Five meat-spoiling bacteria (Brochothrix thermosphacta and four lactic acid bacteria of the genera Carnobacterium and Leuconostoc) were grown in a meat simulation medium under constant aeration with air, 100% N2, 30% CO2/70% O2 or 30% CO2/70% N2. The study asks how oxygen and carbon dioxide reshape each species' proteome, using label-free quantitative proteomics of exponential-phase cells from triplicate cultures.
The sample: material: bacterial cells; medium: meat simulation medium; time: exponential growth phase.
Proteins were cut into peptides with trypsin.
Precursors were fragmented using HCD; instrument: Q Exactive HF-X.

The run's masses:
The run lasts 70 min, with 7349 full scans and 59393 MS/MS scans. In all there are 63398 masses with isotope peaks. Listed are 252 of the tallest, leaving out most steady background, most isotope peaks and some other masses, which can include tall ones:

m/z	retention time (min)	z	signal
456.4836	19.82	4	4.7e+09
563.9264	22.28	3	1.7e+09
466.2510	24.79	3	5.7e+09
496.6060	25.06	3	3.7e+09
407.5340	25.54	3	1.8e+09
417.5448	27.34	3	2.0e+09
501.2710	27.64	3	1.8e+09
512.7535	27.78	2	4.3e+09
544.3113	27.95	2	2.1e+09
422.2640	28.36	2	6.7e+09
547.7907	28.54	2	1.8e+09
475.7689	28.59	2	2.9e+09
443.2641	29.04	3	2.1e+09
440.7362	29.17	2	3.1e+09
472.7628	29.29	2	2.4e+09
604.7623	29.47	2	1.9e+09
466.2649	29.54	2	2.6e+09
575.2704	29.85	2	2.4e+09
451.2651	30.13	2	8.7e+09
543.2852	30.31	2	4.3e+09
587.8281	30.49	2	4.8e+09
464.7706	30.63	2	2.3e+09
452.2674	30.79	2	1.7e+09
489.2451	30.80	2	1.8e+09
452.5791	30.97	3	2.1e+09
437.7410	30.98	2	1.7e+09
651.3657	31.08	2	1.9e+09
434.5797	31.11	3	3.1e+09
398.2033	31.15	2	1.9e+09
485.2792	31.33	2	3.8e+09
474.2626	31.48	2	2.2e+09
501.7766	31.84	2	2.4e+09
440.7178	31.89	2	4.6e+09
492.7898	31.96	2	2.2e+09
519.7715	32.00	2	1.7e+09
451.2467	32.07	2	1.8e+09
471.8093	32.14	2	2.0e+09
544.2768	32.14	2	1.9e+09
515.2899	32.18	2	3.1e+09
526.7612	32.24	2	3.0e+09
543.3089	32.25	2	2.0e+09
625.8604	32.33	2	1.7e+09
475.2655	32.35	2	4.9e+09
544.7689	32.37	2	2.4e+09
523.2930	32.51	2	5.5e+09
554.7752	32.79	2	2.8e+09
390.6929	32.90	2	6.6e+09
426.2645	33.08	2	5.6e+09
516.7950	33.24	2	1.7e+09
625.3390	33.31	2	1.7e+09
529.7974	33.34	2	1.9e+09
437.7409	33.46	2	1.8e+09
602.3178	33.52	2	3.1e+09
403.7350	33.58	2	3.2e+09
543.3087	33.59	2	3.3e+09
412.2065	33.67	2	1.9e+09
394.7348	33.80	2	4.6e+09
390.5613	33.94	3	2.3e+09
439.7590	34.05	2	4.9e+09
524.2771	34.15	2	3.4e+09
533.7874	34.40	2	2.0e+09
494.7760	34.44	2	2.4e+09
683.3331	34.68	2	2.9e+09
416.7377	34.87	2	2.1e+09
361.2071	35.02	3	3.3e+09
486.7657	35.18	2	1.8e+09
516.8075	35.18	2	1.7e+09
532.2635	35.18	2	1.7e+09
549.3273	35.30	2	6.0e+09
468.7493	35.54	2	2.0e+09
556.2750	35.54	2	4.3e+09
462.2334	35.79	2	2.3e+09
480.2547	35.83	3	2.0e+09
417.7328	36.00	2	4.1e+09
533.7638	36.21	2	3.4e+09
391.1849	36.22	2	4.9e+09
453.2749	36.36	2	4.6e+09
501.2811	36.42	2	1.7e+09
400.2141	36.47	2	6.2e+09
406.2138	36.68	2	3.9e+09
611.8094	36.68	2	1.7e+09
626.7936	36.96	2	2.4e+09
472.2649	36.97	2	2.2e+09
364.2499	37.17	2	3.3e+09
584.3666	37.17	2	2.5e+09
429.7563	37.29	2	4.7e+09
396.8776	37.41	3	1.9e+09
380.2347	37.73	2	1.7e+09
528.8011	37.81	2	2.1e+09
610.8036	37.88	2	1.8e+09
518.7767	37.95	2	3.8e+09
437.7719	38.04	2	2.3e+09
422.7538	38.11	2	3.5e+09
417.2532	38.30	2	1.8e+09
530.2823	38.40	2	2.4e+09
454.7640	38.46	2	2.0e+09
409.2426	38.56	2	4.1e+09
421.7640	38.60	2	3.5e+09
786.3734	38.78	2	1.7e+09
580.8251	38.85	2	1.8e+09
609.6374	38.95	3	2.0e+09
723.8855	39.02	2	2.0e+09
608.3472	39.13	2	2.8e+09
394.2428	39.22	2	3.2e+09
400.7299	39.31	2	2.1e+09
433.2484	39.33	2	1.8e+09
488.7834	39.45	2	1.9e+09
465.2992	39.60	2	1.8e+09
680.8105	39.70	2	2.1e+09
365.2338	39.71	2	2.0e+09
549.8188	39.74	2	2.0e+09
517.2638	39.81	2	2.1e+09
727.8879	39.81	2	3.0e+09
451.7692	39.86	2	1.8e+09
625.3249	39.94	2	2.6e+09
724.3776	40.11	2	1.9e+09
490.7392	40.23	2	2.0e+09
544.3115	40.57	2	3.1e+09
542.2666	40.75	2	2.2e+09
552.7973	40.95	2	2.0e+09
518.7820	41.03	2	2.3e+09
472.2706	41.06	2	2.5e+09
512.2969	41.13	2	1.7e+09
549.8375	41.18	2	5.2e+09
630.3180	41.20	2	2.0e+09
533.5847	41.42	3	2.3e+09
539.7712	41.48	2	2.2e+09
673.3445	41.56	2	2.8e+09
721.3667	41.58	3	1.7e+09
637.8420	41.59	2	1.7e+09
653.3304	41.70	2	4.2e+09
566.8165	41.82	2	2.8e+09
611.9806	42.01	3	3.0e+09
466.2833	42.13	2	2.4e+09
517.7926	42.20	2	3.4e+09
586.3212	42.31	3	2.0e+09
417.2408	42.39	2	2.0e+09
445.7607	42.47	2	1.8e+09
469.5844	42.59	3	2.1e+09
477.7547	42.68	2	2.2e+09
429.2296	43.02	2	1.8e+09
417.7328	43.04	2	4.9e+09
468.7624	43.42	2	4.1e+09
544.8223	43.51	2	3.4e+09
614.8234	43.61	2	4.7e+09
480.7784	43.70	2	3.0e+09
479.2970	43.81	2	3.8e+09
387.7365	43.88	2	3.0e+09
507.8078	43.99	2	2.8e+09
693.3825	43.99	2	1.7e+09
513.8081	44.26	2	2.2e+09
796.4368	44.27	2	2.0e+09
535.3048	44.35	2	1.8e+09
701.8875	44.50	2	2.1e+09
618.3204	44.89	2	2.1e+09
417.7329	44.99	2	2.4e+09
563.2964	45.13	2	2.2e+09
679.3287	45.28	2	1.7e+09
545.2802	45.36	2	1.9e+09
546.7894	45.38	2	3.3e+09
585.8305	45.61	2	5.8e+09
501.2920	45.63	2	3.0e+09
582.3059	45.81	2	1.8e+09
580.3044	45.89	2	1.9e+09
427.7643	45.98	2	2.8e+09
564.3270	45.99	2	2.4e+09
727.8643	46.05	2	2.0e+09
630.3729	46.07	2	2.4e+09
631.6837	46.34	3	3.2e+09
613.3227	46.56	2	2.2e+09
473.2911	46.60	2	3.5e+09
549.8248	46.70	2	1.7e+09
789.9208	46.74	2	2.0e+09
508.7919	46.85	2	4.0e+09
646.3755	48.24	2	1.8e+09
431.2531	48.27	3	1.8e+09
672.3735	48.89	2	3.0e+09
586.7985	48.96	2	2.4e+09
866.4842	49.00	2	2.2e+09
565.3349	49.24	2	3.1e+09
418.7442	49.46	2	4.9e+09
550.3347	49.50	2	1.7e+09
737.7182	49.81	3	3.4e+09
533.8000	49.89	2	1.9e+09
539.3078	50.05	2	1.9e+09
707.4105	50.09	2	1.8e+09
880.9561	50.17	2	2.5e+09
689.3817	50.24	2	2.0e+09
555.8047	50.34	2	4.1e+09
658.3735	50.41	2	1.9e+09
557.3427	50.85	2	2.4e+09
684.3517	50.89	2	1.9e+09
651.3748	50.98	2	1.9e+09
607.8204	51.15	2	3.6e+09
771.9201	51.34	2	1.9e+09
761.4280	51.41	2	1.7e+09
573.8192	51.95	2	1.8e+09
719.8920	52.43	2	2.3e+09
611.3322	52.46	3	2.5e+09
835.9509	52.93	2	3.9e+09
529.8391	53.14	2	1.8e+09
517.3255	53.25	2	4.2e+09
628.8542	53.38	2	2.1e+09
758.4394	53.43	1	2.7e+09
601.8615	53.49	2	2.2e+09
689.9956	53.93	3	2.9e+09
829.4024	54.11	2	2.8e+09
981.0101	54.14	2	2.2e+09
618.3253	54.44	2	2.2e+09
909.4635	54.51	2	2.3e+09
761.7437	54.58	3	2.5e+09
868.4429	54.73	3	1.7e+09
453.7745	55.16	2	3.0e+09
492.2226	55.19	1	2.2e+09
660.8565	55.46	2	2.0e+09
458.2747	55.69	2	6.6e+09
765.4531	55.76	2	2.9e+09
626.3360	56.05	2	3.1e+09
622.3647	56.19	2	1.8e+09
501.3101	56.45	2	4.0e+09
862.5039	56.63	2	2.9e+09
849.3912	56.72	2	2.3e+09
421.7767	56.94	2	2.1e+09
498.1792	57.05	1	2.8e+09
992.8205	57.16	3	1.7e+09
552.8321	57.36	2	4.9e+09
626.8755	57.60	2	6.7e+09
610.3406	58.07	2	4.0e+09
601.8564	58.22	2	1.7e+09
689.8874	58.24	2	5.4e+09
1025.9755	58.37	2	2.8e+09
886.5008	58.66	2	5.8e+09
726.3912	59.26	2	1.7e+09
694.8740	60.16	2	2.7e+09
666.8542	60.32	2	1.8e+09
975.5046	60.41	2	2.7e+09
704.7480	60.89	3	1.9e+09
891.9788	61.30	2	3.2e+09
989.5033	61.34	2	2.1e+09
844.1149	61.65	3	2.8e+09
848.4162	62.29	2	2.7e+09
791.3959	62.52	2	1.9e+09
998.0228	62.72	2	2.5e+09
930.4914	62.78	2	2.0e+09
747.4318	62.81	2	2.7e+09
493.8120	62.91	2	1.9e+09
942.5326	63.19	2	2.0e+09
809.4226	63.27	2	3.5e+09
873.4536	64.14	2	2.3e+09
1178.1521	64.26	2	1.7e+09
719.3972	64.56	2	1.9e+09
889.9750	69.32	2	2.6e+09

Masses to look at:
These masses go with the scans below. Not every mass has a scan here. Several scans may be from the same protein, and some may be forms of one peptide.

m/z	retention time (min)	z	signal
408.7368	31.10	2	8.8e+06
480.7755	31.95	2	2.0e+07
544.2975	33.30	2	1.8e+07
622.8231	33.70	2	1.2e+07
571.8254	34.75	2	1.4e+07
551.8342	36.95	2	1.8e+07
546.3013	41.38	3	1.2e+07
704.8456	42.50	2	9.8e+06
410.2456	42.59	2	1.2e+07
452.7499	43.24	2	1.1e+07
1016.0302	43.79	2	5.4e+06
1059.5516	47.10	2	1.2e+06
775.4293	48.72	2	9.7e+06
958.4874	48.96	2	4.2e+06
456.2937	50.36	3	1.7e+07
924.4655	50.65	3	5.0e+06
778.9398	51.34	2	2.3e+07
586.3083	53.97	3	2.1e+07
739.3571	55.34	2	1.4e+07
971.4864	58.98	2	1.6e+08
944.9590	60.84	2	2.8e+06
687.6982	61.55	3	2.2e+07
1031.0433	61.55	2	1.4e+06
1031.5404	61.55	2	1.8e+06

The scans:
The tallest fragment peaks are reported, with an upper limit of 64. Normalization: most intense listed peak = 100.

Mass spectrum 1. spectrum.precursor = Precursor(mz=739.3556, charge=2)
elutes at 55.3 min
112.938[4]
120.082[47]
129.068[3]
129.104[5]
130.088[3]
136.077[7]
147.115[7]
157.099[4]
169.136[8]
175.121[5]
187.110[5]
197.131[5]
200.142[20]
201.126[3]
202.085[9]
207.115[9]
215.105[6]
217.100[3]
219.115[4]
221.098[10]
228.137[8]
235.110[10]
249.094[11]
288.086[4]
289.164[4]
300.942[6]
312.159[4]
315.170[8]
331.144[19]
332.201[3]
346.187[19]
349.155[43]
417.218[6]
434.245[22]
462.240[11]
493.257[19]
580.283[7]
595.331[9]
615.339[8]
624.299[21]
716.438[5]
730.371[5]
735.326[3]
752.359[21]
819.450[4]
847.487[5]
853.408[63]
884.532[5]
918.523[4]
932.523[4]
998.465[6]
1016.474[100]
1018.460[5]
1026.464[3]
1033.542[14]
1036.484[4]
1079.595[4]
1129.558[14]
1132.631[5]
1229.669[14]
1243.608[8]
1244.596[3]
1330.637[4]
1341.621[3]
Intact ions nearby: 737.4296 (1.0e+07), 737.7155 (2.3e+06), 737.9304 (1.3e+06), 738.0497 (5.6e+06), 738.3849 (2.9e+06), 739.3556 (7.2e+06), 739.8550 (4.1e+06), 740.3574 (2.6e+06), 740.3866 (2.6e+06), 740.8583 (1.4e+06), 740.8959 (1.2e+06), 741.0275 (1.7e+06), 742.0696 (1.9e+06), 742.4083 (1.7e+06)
Ion assignments: Imm-F = 120.08; Imm-Y = 136.08; y1 = 175.12; int NI-CO = 200.14; int SN = 202.09; a2 = 207.12; b2-H2O = 217.10; int NI = 228.14; b2 = 235.11; y3 = 289.16; int SNI = 315.17; b3-H2O = 331.14; y4 = 346.19; b3 = 349.16; a4 = 434.25; b4 = 462.24; y5 = 493.26; y6 = 624.30; y7-NH3 = 735.33; y7 = 752.36; y8 = 853.41; y9-H2O = 998.47; y9 = 1016.47; y10 = 1129.56; y11 = 1243.61; y12 = 1330.64
Likeliest peptide: FSNIYTQMFGGGR (99%)

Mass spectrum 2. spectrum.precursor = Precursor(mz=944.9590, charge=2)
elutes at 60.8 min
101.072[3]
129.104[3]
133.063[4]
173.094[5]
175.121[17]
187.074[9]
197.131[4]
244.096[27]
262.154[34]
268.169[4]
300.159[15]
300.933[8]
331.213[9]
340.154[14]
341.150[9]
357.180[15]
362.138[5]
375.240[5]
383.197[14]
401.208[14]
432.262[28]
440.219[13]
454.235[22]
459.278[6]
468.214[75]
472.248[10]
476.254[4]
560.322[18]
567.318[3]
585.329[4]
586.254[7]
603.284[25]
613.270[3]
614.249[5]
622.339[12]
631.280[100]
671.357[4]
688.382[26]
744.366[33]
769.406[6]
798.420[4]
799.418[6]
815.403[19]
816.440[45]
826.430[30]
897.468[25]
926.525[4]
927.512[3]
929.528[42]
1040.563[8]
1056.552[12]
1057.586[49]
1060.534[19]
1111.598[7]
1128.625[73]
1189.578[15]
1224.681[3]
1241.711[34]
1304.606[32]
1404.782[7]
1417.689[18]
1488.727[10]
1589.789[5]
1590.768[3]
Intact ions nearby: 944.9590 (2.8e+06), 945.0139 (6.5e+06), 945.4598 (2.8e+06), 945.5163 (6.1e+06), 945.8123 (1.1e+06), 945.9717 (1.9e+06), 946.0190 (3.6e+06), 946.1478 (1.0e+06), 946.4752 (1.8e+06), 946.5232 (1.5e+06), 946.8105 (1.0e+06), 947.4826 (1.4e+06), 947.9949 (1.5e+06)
Ion assignments: Imm-Q = 101.07; y1 = 175.12; b2 = 187.07; b3 = 300.16; y3 = 331.21; b4-H2O = 383.20; b4 = 401.21; b5-H2O = 454.24; y4 = 459.28; b5 = 472.25; b6-H2O = 567.32; b6 = 585.33; y5 = 622.34; y6 = 769.41; y7 = 826.43; y8 = 897.47; y9 = 1060.53; y10 = 1189.58; y11 = 1304.61; y12 = 1417.69; y13 = 1488.73; y14 = 1589.79
Likeliest peptide: DALTALDEYAGFYQGVR (90%)

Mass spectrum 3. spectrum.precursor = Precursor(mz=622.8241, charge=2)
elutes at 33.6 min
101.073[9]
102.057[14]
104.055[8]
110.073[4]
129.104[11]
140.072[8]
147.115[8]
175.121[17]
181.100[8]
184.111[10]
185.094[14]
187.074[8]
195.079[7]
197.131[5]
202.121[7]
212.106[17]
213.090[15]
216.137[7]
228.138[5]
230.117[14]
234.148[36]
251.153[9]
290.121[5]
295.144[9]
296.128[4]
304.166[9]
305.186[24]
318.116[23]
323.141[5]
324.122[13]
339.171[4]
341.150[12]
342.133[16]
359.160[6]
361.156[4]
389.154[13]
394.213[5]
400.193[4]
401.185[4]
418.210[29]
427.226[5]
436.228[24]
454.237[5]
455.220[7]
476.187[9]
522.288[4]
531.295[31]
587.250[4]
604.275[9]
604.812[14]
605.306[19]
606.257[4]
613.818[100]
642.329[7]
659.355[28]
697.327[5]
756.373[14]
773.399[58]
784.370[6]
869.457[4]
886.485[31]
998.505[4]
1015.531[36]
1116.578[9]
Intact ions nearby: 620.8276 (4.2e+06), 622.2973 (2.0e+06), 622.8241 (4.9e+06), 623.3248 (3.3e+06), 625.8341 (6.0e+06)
Ion assignments: a1 = 101.07; Imm-E = 102.06; y1 = 175.12; a2 = 202.12; b2-H2O = 212.11; b2-NH3 = 213.09; int LN = 228.14; b2 = 230.12; y2 = 304.17; b3-H2O = 341.15; b3-NH3 = 342.13; b3 = 359.16; y3-NH3 = 401.19; y3 = 418.21; b4-H2O = 454.24; b4-NH3 = 455.22; y4 = 531.30; parent-H2O++ = 613.82; y5-NH3 = 642.33; y5 = 659.36; b6-NH3 = 697.33; y6-NH3 = 756.37; y6 = 773.40; y7-NH3 = 869.46; y7 = 886.49; y8-NH3 = 998.51; y8 = 1015.53; y9 = 1116.58
Likeliest peptide: QTELNQLNER (99%)

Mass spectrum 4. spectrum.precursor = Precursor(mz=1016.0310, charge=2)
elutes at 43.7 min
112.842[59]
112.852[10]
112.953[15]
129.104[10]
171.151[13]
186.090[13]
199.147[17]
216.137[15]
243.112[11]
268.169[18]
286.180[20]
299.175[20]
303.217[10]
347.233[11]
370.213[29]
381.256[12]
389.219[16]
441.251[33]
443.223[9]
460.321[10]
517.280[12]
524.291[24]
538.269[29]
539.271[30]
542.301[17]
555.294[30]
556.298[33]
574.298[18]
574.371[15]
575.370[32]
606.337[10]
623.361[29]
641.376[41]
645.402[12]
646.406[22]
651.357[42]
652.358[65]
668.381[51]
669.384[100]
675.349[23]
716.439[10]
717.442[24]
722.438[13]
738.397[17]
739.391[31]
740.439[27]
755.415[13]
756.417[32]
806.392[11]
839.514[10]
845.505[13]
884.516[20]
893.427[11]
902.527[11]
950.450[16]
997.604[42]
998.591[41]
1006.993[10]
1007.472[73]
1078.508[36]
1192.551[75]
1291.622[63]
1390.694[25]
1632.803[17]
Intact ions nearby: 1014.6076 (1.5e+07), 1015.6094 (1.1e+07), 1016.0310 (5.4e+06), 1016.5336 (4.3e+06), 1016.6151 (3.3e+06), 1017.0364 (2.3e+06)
Ion assignments: y1-H2O = 129.10; a2 = 171.15; int AGG = 186.09; b2 = 199.15; int GGQ = 243.11; b3-H2O = 268.17; b3 = 286.18; b4-H2O = 381.26; y3 = 389.22; int QVVN = 441.25; y5 = 517.28; y6 = 574.30; b7-H2O = 623.36; b7 = 641.38; y7 = 675.35; b8 = 740.44; y8 = 806.39; b9 = 839.51; y9 = 893.43; y10 = 950.45; y11 = 1007.47; y12 = 1078.51; y13 = 1192.55; y14 = 1291.62; y15 = 1390.69; y18 = 1632.80
Likeliest peptide: VVSLGGQVVNAGGSMTGGANQK (99%)

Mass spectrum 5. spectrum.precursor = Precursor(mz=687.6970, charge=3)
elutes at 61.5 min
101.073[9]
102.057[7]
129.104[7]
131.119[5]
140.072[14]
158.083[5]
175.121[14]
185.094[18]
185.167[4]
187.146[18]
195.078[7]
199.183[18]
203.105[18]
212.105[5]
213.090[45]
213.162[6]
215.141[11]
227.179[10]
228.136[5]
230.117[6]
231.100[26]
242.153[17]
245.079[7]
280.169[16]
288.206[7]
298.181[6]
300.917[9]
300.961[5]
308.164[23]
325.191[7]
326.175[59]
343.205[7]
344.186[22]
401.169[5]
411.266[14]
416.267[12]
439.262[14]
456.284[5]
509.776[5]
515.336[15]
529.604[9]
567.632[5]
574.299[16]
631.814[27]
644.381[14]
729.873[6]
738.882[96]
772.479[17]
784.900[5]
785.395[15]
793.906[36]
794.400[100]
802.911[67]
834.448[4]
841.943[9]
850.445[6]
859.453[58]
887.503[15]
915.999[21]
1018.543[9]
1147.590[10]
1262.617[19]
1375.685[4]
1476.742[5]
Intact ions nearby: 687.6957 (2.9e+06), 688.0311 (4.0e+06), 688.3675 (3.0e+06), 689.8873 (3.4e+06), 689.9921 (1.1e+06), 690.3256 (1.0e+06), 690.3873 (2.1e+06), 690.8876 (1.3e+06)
Ion assignments: Imm-Q = 101.07; a1 = 102.06; y1 = 175.12; int TL-CO = 187.15; int LL-CO = 199.18; a2 = 203.11; int QT-H2O = 212.11; b2-H2O = 213.09; int TL = 215.14; int LL = 227.18; int VQ = 228.14; int QT = 230.12; b2 = 231.10; int LQ = 242.15; int DE = 245.08; y2 = 288.21; b3-H2O = 326.18; b3 = 344.19; y3 = 416.27; b4-H2O = 439.26; int TLLQ = 456.28; y8++ = 509.78; y4 = 515.34; y9++ = 574.30; y10++ = 631.81; y5 = 644.38; y12-H2O++ = 729.87; y12++ = 738.88; y6 = 772.48; y13-H2O++ = 793.91; y13-NH3++ = 794.40; y13++ = 802.91; y14-H2O++ = 850.45; y14++ = 859.45; y7 = 887.50; y15++ = 916.00; y8 = 1018.54; y9 = 1147.59; y10 = 1262.62; y12 = 1476.74
Likeliest peptide: ETLLQTIDEMDKEVQIR (99%)

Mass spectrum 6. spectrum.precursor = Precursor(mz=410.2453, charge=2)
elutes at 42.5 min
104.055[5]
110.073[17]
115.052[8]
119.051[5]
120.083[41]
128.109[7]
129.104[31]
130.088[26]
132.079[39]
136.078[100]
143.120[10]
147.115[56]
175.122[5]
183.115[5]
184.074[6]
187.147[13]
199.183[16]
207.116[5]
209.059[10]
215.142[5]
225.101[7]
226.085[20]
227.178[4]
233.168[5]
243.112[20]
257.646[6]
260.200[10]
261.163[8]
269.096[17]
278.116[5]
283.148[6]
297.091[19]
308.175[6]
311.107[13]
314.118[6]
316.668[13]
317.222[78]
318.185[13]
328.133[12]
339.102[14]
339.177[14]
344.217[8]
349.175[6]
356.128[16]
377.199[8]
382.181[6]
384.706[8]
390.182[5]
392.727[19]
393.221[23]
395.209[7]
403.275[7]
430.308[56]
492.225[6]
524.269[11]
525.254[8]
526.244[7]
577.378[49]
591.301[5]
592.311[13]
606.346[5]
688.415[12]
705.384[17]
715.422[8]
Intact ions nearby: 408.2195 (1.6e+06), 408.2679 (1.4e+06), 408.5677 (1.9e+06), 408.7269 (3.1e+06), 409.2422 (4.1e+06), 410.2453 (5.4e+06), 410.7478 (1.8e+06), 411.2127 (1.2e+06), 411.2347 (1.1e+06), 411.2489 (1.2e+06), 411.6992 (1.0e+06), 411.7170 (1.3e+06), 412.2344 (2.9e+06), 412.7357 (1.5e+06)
Ion assignments: Imm-F = 120.08; y1-H2O = 129.10; y1-NH3 = 130.09; y1 = 147.12; b2-H2O = 225.10; b2-NH3 = 226.09; b2 = 243.11; y2 = 260.20; y3 = 317.22; int FLG = 318.19; b3 = 390.18; y4 = 430.31; y5 = 577.38; y6-NH3 = 688.42
Likeliest peptide: NQFLGIK (99%)

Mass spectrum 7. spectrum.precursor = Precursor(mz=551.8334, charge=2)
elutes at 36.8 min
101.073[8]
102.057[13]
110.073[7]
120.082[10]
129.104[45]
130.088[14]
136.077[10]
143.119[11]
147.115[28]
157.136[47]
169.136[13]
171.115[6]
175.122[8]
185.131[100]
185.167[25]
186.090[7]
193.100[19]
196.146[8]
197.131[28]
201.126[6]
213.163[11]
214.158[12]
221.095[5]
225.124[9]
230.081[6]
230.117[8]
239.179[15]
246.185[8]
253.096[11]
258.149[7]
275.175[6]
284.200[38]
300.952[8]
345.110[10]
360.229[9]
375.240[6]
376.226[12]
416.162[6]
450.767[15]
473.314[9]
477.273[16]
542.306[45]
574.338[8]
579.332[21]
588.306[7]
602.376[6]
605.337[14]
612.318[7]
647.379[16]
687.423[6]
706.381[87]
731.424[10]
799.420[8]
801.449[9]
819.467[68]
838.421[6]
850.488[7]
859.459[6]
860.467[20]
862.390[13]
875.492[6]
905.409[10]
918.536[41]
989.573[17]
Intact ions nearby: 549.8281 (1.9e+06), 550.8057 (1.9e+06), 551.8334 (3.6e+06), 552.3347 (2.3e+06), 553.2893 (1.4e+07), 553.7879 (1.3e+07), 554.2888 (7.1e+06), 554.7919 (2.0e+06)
Ion assignments: Imm-Q = 101.07; y1-H2O = 129.10; y1-NH3 = 130.09; int AV-CO = 143.12; y1 = 147.12; a2 = 157.14; int AV = 171.12; b2 = 185.13; int VL-CO = 185.17; int VL = 213.16; int TQ = 230.12; y2-NH3 = 258.15; y2 = 275.18; b3 = 284.20; y3 = 376.23; y8-H2O++ = 450.77; y4 = 477.27; y5-NH3 = 588.31; y5 = 605.34; y6 = 706.38; y7-H2O = 801.45; y7 = 819.47; y8 = 918.54; y9 = 989.57
Likeliest peptide: LAVLTQTTQK (99%)

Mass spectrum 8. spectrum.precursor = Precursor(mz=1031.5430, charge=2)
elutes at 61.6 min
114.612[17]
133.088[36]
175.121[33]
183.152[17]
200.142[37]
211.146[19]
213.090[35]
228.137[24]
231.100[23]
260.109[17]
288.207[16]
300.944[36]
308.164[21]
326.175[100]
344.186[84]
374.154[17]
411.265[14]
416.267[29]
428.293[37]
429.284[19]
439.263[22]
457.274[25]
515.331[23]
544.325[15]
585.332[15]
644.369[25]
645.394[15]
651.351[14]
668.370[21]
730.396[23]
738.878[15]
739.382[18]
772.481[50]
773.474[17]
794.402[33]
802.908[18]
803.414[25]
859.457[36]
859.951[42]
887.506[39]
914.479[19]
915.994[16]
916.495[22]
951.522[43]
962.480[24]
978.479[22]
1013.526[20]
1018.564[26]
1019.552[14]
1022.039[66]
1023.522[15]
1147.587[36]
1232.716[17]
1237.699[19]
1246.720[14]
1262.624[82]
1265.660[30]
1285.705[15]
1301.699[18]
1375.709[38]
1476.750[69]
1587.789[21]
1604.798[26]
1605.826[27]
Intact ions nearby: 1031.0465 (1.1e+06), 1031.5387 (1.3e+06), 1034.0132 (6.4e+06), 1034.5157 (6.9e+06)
Ion assignments: y1 = 175.12; int VQ-CO = 200.14; b2-H2O = 213.09; int VQ = 228.14; b2 = 231.10; y2 = 288.21; b3-H2O = 326.18; b3 = 344.19; y3 = 416.27; b4-H2O = 439.26; b4 = 457.27; y4 = 515.33; b5 = 585.33; y5 = 644.37; b6-H2O = 668.37; y12++ = 738.88; y12++ isotope = 739.38; y6 = 772.48; y13-NH3++ = 794.40; y13++ = 802.91; y13++ isotope = 803.41; y14++ = 859.46; y7 = 887.51; b8 = 914.48; y15++ = 915.99; y15++ isotope = 916.50; y8 = 1018.56; parent-H2O++ = 1022.04; y9 = 1147.59; y10 = 1262.62; y11 = 1375.71; y12 = 1476.75; y13-NH3 = 1587.79; y13 = 1604.80
Likeliest peptide: ETLLQTIDEMDKEVQIR at M+1 (99%)

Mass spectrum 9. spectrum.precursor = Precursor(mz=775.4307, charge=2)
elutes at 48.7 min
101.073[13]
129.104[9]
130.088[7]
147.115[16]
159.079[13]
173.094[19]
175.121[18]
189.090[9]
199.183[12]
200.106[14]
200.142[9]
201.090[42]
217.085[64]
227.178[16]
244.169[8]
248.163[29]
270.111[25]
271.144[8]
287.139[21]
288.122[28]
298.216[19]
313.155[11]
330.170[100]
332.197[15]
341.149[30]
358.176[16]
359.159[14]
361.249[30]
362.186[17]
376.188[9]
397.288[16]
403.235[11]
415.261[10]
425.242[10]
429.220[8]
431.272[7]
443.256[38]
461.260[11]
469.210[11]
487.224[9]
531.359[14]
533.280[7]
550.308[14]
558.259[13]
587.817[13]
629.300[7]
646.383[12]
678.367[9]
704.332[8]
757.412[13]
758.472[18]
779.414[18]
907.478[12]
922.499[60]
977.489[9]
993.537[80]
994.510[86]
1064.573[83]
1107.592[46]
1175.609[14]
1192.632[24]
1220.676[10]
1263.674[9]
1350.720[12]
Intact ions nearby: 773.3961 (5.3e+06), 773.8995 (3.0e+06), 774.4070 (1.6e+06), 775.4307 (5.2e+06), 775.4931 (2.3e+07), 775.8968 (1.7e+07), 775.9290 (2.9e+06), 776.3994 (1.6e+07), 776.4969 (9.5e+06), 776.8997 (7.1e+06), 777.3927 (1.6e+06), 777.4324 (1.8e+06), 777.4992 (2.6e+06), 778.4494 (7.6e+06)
Ion assignments: Imm-Q = 101.07; y1-H2O = 129.10; y1-NH3 = 130.09; y1 = 147.12; a2 = 189.09; y2-H2O = 200.14; b2 = 217.09; b3 = 330.17; y3 = 332.20; int QTQ = 358.18; y4 = 403.24; a4 = 415.26; b4-H2O = 425.24; b4 = 443.26; y5-NH3 = 533.28; y5 = 550.31; y6 = 678.37; y7 = 779.41; y8 = 907.48; y9-NH3 = 977.49; y9 = 994.51; y10 = 1107.59; y11 = 1220.68
Likeliest peptide: SELLLSQTQFANAK (90%)
Looks chimeric with: AESAQAAFEDAVITK, charge 2, m/z 775.89; its peaks: b2 = 201.09; y2 = 248.16; b3 = 288.12; b4 = 359.16; y3 = 361.25; b5 = 487.22; y5 = 531.36; b6 = 558.26; b7 = 629.30; y6 = 646.38; y8 = 922.50; y9 = 993.54; y10 = 1064.57; y11 = 1192.63; y12 = 1263.67

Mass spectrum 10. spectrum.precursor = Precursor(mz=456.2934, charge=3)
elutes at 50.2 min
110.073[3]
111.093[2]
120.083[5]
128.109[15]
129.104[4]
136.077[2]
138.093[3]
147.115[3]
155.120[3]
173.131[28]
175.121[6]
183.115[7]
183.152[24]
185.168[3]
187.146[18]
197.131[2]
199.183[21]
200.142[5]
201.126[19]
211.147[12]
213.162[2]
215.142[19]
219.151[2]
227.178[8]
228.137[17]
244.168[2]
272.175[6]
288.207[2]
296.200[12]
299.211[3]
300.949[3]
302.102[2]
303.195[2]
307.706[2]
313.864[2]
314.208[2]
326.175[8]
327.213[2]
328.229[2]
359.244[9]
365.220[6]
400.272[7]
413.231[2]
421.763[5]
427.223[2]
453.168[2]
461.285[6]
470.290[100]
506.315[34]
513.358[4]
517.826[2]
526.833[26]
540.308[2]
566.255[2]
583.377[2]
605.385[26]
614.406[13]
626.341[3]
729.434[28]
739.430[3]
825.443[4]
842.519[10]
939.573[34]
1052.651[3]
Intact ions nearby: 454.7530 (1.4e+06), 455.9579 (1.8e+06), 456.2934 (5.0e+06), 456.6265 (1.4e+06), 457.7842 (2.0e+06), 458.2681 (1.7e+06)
Ion assignments: a2 = 173.13; y1 = 175.12; b2-H2O = 183.12; int LP-CO = 183.15; int TI-CO = 187.15; int TI-H2O = 197.13; int IL-CO = 199.18; b2 = 201.13; int LP = 211.15; int TI = 215.14; int IL = 227.18; y2 = 272.18; b3-H2O = 296.20; y5++ = 307.71; b3 = 314.21; int PID = 326.18; int TIL = 328.23; y6++ = 365.22; y3 = 400.27; y7++ = 421.76; int PIDT = 427.22; y8-H2O++ = 461.29; y8++ = 470.29; y4 = 513.36; y9-H2O++ = 517.83; y9++ = 526.83; int PIDTI = 540.31; y10++ = 583.38; y5 = 614.41; y6 = 729.43; y7 = 842.52; y8 = 939.57; y9 = 1052.65
Likeliest peptide: VTILPIDTIKPR at M+1 (99%)

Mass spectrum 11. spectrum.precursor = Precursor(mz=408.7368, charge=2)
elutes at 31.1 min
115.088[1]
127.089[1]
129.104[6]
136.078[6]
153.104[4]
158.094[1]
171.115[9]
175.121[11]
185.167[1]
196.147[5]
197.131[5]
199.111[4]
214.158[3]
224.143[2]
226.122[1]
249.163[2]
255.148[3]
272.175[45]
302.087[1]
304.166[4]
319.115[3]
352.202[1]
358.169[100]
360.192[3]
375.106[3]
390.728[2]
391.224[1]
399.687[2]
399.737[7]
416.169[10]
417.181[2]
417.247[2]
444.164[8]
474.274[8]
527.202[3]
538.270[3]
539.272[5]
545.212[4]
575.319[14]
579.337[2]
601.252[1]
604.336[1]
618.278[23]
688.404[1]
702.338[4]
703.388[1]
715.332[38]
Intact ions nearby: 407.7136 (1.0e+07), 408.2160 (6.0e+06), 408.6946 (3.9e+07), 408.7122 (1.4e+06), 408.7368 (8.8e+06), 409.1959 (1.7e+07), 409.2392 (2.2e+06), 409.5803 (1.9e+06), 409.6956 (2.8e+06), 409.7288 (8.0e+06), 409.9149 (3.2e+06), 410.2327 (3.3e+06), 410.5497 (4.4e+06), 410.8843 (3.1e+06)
Ion assignments: y1-NH3 = 158.09; y1 = 175.12; a2 = 214.16; b2-H2O = 224.14; y2 = 304.17; parent-H2O++ = 399.74; y3 = 417.25; y4 = 474.27; y5 = 575.32; y6 = 688.40
Likeliest peptide: QLTGIER (90%)

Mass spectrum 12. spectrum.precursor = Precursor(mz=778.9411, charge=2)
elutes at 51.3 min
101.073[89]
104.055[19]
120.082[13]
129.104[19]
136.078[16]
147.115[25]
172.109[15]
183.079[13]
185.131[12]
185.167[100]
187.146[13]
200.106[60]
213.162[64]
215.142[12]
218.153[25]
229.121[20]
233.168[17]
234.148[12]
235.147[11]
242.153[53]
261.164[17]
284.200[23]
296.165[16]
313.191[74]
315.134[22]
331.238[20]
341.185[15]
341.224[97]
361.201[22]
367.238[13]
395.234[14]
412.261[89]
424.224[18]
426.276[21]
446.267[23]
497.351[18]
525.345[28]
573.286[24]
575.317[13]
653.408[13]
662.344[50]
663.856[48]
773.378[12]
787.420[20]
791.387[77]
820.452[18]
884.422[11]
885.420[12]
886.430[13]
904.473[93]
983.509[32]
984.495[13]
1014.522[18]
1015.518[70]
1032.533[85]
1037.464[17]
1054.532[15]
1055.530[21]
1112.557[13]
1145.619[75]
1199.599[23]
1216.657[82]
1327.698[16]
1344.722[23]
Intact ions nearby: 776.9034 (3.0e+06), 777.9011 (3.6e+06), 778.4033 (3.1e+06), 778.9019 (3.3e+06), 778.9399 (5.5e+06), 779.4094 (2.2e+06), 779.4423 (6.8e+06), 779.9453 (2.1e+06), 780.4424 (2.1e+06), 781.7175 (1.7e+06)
Ion assignments: Imm-Q = 101.07; y1-H2O = 129.10; y1 = 147.12; int QA-CO = 172.11; int AL = 185.13; a2 = 185.17; int QA = 200.11; b2 = 213.16; y2 = 218.15; int DL = 229.12; int LQ = 242.15; int LQA = 313.19; y3 = 331.24; b3 = 341.22; b4-NH3 = 395.23; b4 = 412.26; int LQAL = 426.28; y4 = 446.27; a5 = 497.35; b5 = 525.35; y5 = 575.32; b6 = 653.41; y6 = 662.34; y12-H2O++ = 663.86; y7-H2O = 773.38; y7 = 791.39; y8 = 904.47; y9-H2O = 1014.52; y9 = 1032.53; y10 = 1145.62; y11 = 1216.66; y12-NH3 = 1327.70; y12 = 1344.72
Likeliest peptide: VLQALQIESEDLAK (99%)

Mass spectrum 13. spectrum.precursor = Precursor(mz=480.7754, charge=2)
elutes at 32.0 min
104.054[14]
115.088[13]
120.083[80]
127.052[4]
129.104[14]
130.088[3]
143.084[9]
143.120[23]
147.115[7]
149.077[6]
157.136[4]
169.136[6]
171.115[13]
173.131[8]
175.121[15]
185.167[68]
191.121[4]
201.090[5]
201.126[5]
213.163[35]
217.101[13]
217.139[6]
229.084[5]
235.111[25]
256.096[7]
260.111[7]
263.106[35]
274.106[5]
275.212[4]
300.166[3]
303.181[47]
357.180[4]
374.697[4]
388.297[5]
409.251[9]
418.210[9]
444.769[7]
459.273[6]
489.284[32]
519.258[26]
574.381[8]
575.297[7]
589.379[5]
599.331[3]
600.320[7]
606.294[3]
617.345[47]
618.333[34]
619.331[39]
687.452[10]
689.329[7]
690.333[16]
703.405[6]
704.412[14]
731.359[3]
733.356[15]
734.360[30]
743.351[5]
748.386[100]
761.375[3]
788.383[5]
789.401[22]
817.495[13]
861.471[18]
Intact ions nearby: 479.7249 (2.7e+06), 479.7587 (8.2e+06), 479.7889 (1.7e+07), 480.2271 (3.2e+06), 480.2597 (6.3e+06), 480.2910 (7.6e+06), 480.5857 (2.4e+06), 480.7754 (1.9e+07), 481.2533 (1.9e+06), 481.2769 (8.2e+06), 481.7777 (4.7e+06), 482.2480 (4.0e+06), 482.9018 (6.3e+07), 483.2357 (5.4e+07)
Ion assignments: Imm-M = 104.05; y1 = 175.12; a2 = 185.17; b2 = 213.16; y6++ = 374.70; y4 = 489.28; y5-H2O = 599.33; y5-NH3 = 600.32; y5 = 617.35; y6-NH3 = 731.36; y6 = 748.39; y7 = 861.47
Likeliest peptide: VLMQSQVR (99%)

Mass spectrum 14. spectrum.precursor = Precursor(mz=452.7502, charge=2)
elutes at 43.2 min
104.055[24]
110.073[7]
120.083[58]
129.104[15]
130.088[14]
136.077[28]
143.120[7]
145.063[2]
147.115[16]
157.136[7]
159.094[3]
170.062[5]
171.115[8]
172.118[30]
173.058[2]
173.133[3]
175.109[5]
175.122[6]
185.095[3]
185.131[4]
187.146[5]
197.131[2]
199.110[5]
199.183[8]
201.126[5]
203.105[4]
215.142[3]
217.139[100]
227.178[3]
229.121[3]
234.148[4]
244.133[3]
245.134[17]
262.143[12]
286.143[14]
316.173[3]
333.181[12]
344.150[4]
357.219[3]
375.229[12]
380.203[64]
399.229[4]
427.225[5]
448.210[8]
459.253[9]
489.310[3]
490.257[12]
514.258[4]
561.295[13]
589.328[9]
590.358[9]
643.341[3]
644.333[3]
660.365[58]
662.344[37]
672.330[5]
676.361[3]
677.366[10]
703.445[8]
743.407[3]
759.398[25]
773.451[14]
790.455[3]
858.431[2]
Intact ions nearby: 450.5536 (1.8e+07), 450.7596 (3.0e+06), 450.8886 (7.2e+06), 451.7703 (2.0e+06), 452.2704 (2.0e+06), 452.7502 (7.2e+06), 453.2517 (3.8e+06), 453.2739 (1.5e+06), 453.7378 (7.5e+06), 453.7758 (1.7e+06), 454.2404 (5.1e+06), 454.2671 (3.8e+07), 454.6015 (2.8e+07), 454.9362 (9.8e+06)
Ion assignments: Imm-M = 104.06; y1-H2O = 129.10; y1-NH3 = 130.09; y1 = 147.12; a2 = 217.14; y2-H2O = 244.13; b2 = 245.13; y2 = 262.14; int AVD = 286.14; b3 = 316.17; int DLD = 344.15; y3-H2O = 357.22; y3 = 375.23; int IAVD = 399.23; y4 = 490.26; y5 = 589.33; y6-NH3 = 643.34; y6 = 660.37; y7 = 773.45
Likeliest peptide: MIAVDLDK (99%)

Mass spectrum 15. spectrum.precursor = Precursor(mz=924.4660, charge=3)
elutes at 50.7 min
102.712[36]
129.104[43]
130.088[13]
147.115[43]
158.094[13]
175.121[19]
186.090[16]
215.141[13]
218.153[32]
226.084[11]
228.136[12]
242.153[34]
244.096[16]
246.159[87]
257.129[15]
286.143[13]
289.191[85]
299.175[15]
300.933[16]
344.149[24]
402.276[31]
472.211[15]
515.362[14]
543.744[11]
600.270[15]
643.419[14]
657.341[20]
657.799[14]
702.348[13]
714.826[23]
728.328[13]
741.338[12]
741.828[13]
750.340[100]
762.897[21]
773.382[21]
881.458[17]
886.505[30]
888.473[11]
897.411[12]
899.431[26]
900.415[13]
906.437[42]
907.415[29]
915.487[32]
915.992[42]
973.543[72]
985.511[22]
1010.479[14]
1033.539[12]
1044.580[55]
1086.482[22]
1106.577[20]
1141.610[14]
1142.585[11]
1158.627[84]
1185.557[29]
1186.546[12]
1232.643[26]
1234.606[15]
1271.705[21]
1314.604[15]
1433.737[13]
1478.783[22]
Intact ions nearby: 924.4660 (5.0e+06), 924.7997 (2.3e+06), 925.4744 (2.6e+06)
Ion assignments: y1-H2O = 129.10; y1-NH3 = 130.09; y1 = 147.12; int NA-CO = 158.09; int NA = 186.09; y2 = 218.15; int EN-H2O = 226.08; int LN = 228.14; int IQ = 242.15; int EN = 244.10; int QQ = 257.13; y3 = 289.19; int NAL = 299.18; b3 = 344.15; y4 = 402.28; b4 = 472.21; y5 = 515.36; b9++ = 543.74; b5 = 600.27; y6 = 643.42; b11++ = 657.80; b12++ = 714.83; b6 = 728.33; b13-H2O++ = 741.34; b13-NH3++ = 741.83; b13++ = 750.34; y8 = 886.51; b16++ = 899.43; y9 = 973.54; y10 = 1044.58; b9 = 1086.48; y11-NH3 = 1141.61; y11 = 1158.63; b10 = 1185.56; y12 = 1271.71; b11 = 1314.60
Likeliest peptide: DDIQQQKDDVENALNASNEQLIAAK at M+1 (99%)

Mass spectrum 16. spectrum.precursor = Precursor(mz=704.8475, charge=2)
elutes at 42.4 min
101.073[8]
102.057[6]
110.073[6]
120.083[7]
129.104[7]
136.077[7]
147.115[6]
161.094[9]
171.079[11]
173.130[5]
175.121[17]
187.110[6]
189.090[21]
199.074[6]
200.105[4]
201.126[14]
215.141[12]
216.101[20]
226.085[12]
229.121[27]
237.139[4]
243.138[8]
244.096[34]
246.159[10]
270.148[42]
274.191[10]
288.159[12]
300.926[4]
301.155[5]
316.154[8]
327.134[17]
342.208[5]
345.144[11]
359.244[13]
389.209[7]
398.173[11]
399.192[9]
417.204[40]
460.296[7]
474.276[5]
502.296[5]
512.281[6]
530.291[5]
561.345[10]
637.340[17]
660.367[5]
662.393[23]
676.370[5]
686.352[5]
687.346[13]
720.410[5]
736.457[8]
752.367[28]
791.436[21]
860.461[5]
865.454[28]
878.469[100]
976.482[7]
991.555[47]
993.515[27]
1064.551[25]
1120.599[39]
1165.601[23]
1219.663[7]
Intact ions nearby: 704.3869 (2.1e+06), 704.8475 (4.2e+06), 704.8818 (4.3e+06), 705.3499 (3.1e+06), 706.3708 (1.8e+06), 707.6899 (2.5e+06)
Ion assignments: Imm-Q = 101.07; Imm-E = 102.06; Imm-Y = 136.08; y1 = 175.12; a2 = 216.10; b2-H2O = 226.09; b2 = 244.10; y2 = 246.16; int TAQ = 301.16; b3-H2O = 327.13; b3 = 345.14; y3 = 359.24; b4-H2O = 398.17; y4 = 474.28; y5 = 637.34; y6 = 752.37; y7 = 865.45; y8-NH3 = 976.48; y8 = 993.52; y9 = 1064.55; y10 = 1165.60
Likeliest peptide: NETAQIDYDLAR (99%)
Looks chimeric with: TSVEISETTTLAR, charge 2, m/z 704.38; its peaks: b2 = 189.09; b3 = 288.16; b4 = 417.20; y4 = 460.30; b5 = 530.29; y5 = 561.35; y6 = 662.39; y7 = 791.44; y8 = 878.47; y9 = 991.56; y10 = 1120.60; y11 = 1219.66

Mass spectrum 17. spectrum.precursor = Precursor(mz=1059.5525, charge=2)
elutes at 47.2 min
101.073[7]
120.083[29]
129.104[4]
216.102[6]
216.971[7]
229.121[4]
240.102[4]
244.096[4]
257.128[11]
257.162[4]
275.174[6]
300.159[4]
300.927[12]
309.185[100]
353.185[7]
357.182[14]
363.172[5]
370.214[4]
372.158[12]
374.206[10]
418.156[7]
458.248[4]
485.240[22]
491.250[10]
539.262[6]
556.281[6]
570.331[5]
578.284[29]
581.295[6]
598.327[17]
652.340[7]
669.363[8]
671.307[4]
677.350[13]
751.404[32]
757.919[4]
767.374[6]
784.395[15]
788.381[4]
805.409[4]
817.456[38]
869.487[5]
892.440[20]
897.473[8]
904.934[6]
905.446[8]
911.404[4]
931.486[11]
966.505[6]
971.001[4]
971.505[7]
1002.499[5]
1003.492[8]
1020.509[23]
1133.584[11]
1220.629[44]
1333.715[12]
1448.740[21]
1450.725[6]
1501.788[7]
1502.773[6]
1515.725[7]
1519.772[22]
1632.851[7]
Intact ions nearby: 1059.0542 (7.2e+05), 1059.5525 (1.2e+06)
Ion assignments: Imm-Q = 101.07; y1-H2O = 129.10; int QS = 216.10; b2 = 229.12; int DQ = 244.10; int QQ = 257.13; y2-H2O = 257.16; y2 = 275.17; int LAD = 300.16; b3 = 357.18; int QQL = 370.21; b4 = 485.24; y4 = 491.25; a5 = 570.33; y5 = 578.28; b5-NH3 = 581.30; b5 = 598.33; b6-NH3 = 652.34; b6 = 669.36; y6 = 677.35; b7-NH3 = 767.37; b7 = 784.40; y7-NH3 = 788.38; y7 = 805.41; a8 = 869.49; y8 = 892.44; b8 = 897.47; b9-H2O = 966.51; y18++ = 1002.50; y9-NH3 = 1003.49; y9 = 1020.51; y10 = 1133.58; y11 = 1220.63; y12 = 1333.72; y13 = 1448.74; y14-H2O = 1501.79; y14-NH3 = 1502.77; y14 = 1519.77; y15 = 1632.85
Likeliest peptide: LDQQLADISIQSQVSSEQK at M+1 (99%)

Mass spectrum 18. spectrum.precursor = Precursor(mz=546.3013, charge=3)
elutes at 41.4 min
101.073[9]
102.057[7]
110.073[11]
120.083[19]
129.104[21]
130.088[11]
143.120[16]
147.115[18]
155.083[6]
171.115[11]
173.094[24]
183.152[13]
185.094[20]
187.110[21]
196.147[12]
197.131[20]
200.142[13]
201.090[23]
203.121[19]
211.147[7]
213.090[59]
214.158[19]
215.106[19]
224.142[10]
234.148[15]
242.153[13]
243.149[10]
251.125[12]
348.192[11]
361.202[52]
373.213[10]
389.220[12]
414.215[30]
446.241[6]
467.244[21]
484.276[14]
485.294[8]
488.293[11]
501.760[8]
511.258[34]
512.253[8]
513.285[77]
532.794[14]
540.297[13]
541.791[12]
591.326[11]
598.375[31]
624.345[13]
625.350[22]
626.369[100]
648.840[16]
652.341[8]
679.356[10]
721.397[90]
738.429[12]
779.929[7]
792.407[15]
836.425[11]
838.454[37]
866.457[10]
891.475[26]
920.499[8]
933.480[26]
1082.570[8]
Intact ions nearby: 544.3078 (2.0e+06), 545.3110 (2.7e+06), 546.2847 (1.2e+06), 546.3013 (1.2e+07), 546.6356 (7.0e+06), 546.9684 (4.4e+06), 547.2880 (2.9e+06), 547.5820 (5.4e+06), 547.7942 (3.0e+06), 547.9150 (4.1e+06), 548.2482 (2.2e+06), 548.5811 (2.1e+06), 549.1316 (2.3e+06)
Ion assignments: a1 = 101.07; Imm-H = 110.07; y1-H2O = 129.10; y1-NH3 = 130.09; y1 = 147.12; a2 = 214.16; b2-H2O = 224.14; b2 = 242.15; y3 = 389.22; y8++ = 484.28; y4 = 488.29; parent-H2O+++ = 540.30; y9++ = 541.79; y10++ = 591.33; y5 = 625.35; y11++ = 648.84; b6-H2O = 652.34; y6 = 738.43; y9 = 1082.57
Likeliest peptide: QLVDVDTQLHVNQK (99%)

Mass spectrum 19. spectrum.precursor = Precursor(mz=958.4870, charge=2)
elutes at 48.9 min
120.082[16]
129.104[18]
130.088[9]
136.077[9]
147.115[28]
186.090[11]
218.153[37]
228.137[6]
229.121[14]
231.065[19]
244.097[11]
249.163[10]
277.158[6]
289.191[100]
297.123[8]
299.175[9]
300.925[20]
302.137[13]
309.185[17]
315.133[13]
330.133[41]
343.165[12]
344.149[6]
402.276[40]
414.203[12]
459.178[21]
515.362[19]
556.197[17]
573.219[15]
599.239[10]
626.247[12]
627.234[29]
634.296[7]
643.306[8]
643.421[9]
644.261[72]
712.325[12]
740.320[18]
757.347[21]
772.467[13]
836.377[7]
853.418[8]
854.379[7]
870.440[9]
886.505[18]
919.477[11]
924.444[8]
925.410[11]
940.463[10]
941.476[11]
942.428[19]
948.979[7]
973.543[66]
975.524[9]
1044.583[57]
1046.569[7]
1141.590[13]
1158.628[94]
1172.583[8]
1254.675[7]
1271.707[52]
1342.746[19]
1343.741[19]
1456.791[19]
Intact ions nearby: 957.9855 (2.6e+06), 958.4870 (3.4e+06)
Ion assignments: y1-H2O = 129.10; y1-NH3 = 130.09; y1 = 147.12; int NA = 186.09; y2 = 218.15; int LN = 228.14; int VE = 229.12; b2 = 231.07; int EN = 244.10; y3 = 289.19; int ENA-H2O = 297.12; int NAL = 299.18; a3 = 302.14; int ENA = 315.13; b3 = 330.13; int VEN = 343.17; int DVE = 344.15; y4 = 402.28; int VENA = 414.20; b4 = 459.18; y5 = 515.36; b5-NH3 = 556.20; b5 = 573.22; b6-H2O = 626.25; b6-NH3 = 627.23; y6 = 643.42; b6 = 644.26; b7-NH3 = 740.32; b7 = 757.35; y7 = 772.47; y8 = 886.51; b9-NH3 = 925.41; b9 = 942.43; parent-H2O++ = 948.98; y9 = 973.54; y10 = 1044.58; y11-NH3 = 1141.59; y11 = 1158.63; y12-NH3 = 1254.68; y12 = 1271.71; y13 = 1342.75; y13 isotope = 1343.74; y14 = 1456.79
Likeliest peptide: DDVENALNASNEQLIAAK at M+1 (99%)

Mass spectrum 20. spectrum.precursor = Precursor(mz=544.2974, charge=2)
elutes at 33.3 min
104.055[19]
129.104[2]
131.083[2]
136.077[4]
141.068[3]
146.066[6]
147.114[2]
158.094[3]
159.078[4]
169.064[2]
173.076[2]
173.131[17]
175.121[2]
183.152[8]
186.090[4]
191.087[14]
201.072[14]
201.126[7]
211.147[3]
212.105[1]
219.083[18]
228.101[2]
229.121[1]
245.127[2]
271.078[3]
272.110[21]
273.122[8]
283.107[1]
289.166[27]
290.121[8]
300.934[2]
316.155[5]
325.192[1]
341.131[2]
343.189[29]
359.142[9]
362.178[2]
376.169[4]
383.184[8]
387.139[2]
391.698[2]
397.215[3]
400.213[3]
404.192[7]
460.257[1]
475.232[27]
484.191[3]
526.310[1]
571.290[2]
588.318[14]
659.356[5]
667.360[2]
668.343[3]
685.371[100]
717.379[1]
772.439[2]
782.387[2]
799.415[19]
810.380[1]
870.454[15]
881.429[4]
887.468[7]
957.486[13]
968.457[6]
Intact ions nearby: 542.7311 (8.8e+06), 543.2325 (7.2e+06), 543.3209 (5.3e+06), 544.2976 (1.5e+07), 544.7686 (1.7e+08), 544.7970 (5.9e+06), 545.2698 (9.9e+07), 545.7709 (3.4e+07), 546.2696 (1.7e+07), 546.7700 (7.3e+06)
Ion assignments: y1-H2O = 129.10; y1 = 147.11; a2 = 173.13; b2 = 201.13; b3 = 316.16; y4 = 460.26; y5-NH3 = 571.29; y5 = 588.32; y6 = 659.36; y7 = 772.44; y8 = 887.47
Likeliest peptide: SLDLAQNAQK (90%)

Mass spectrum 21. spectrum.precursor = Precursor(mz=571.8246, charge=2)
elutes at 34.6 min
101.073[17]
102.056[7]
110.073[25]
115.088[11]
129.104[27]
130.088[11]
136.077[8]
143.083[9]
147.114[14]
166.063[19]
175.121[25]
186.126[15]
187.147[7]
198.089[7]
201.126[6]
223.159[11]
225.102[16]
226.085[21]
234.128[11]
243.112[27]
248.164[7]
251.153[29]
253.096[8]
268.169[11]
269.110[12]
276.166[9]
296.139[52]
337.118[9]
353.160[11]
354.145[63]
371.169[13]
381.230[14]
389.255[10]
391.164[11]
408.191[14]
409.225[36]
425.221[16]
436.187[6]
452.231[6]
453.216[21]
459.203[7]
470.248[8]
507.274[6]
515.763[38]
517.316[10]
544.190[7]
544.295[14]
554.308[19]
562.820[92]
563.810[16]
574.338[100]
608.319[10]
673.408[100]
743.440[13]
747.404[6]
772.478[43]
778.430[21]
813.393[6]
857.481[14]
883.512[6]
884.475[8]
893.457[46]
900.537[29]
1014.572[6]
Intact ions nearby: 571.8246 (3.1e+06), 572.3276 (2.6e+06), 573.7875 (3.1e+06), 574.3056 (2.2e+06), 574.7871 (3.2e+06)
Ion assignments: a1 = 101.07; y1 = 175.12; b2-H2O = 225.10; b2-NH3 = 226.09; b2 = 243.11; b3-H2O = 353.16; b3-NH3 = 354.15; b3 = 371.17; y3 = 389.26; b4-H2O = 452.23; b4-NH3 = 453.22; y4 = 517.32; parent-H2O++ = 562.82; y5 = 574.34; b6-H2O = 608.32; y6 = 673.41; y7 = 772.48; y8-NH3 = 883.51; y8 = 900.54
Likeliest peptide: QNQVVGQLTR (99%)

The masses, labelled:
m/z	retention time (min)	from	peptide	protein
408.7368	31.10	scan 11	QLTGIER	smc
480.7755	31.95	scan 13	VLMQSQVR	smc
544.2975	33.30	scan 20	SLDLAQNAQK	smc
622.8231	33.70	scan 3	QTELNQLNER	smc
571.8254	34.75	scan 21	QNQVVGQLTR	smc
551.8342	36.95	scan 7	LAVLTQTTQK	smc
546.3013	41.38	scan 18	QLVDVDTQLHVNQK	smc
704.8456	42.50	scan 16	NETAQIDYDLAR	smc
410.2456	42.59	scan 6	NQFLGIK	smc
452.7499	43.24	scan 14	MIAVDLDK	smc
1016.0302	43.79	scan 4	VVSLGGQVVNAGGSMTGGANQK	smc
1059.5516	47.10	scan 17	LDQQLADISIQSQVSSEQK at M+1	smc
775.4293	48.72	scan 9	SELLLSQTQFANAK	smc
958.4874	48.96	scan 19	DDVENALNASNEQLIAAK at M+1	smc
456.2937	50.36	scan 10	VTILPIDTIKPR at M+1	smc
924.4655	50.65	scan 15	DDIQQQKDDVENALNASNEQLIAAK at M+1	smc
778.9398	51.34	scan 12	VLQALQIESEDLAK	smc
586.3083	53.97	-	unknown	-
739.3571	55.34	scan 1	FSNIYTQMFGGGR	smc
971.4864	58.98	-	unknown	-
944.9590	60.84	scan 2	DALTALDEYAGFYQGVR	smc
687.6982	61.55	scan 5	ETLLQTIDEMDKEVQIR	smc
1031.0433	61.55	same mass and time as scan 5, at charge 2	ETLLQTIDEMDKEVQIR	smc
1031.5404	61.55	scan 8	ETLLQTIDEMDKEVQIR at M+1	smc

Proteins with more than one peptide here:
- Scans 1, 2, 3, 4, 5, 6, 7, 8, 9, 10, 11, 12, 13, 14, 15, 16, 17, 18, 19, 20 and 21: 20 peptides of Chromosome partition protein Smc (smc, A0A9Q3SZ95). These scans cover residues 491-522, 573-591, 645-666, 675-694, 711-736, 747-784, 793-811, 840-864, 922-931, 1014-1030, 1042-1054 and 1171-1178 of its 1184 residues.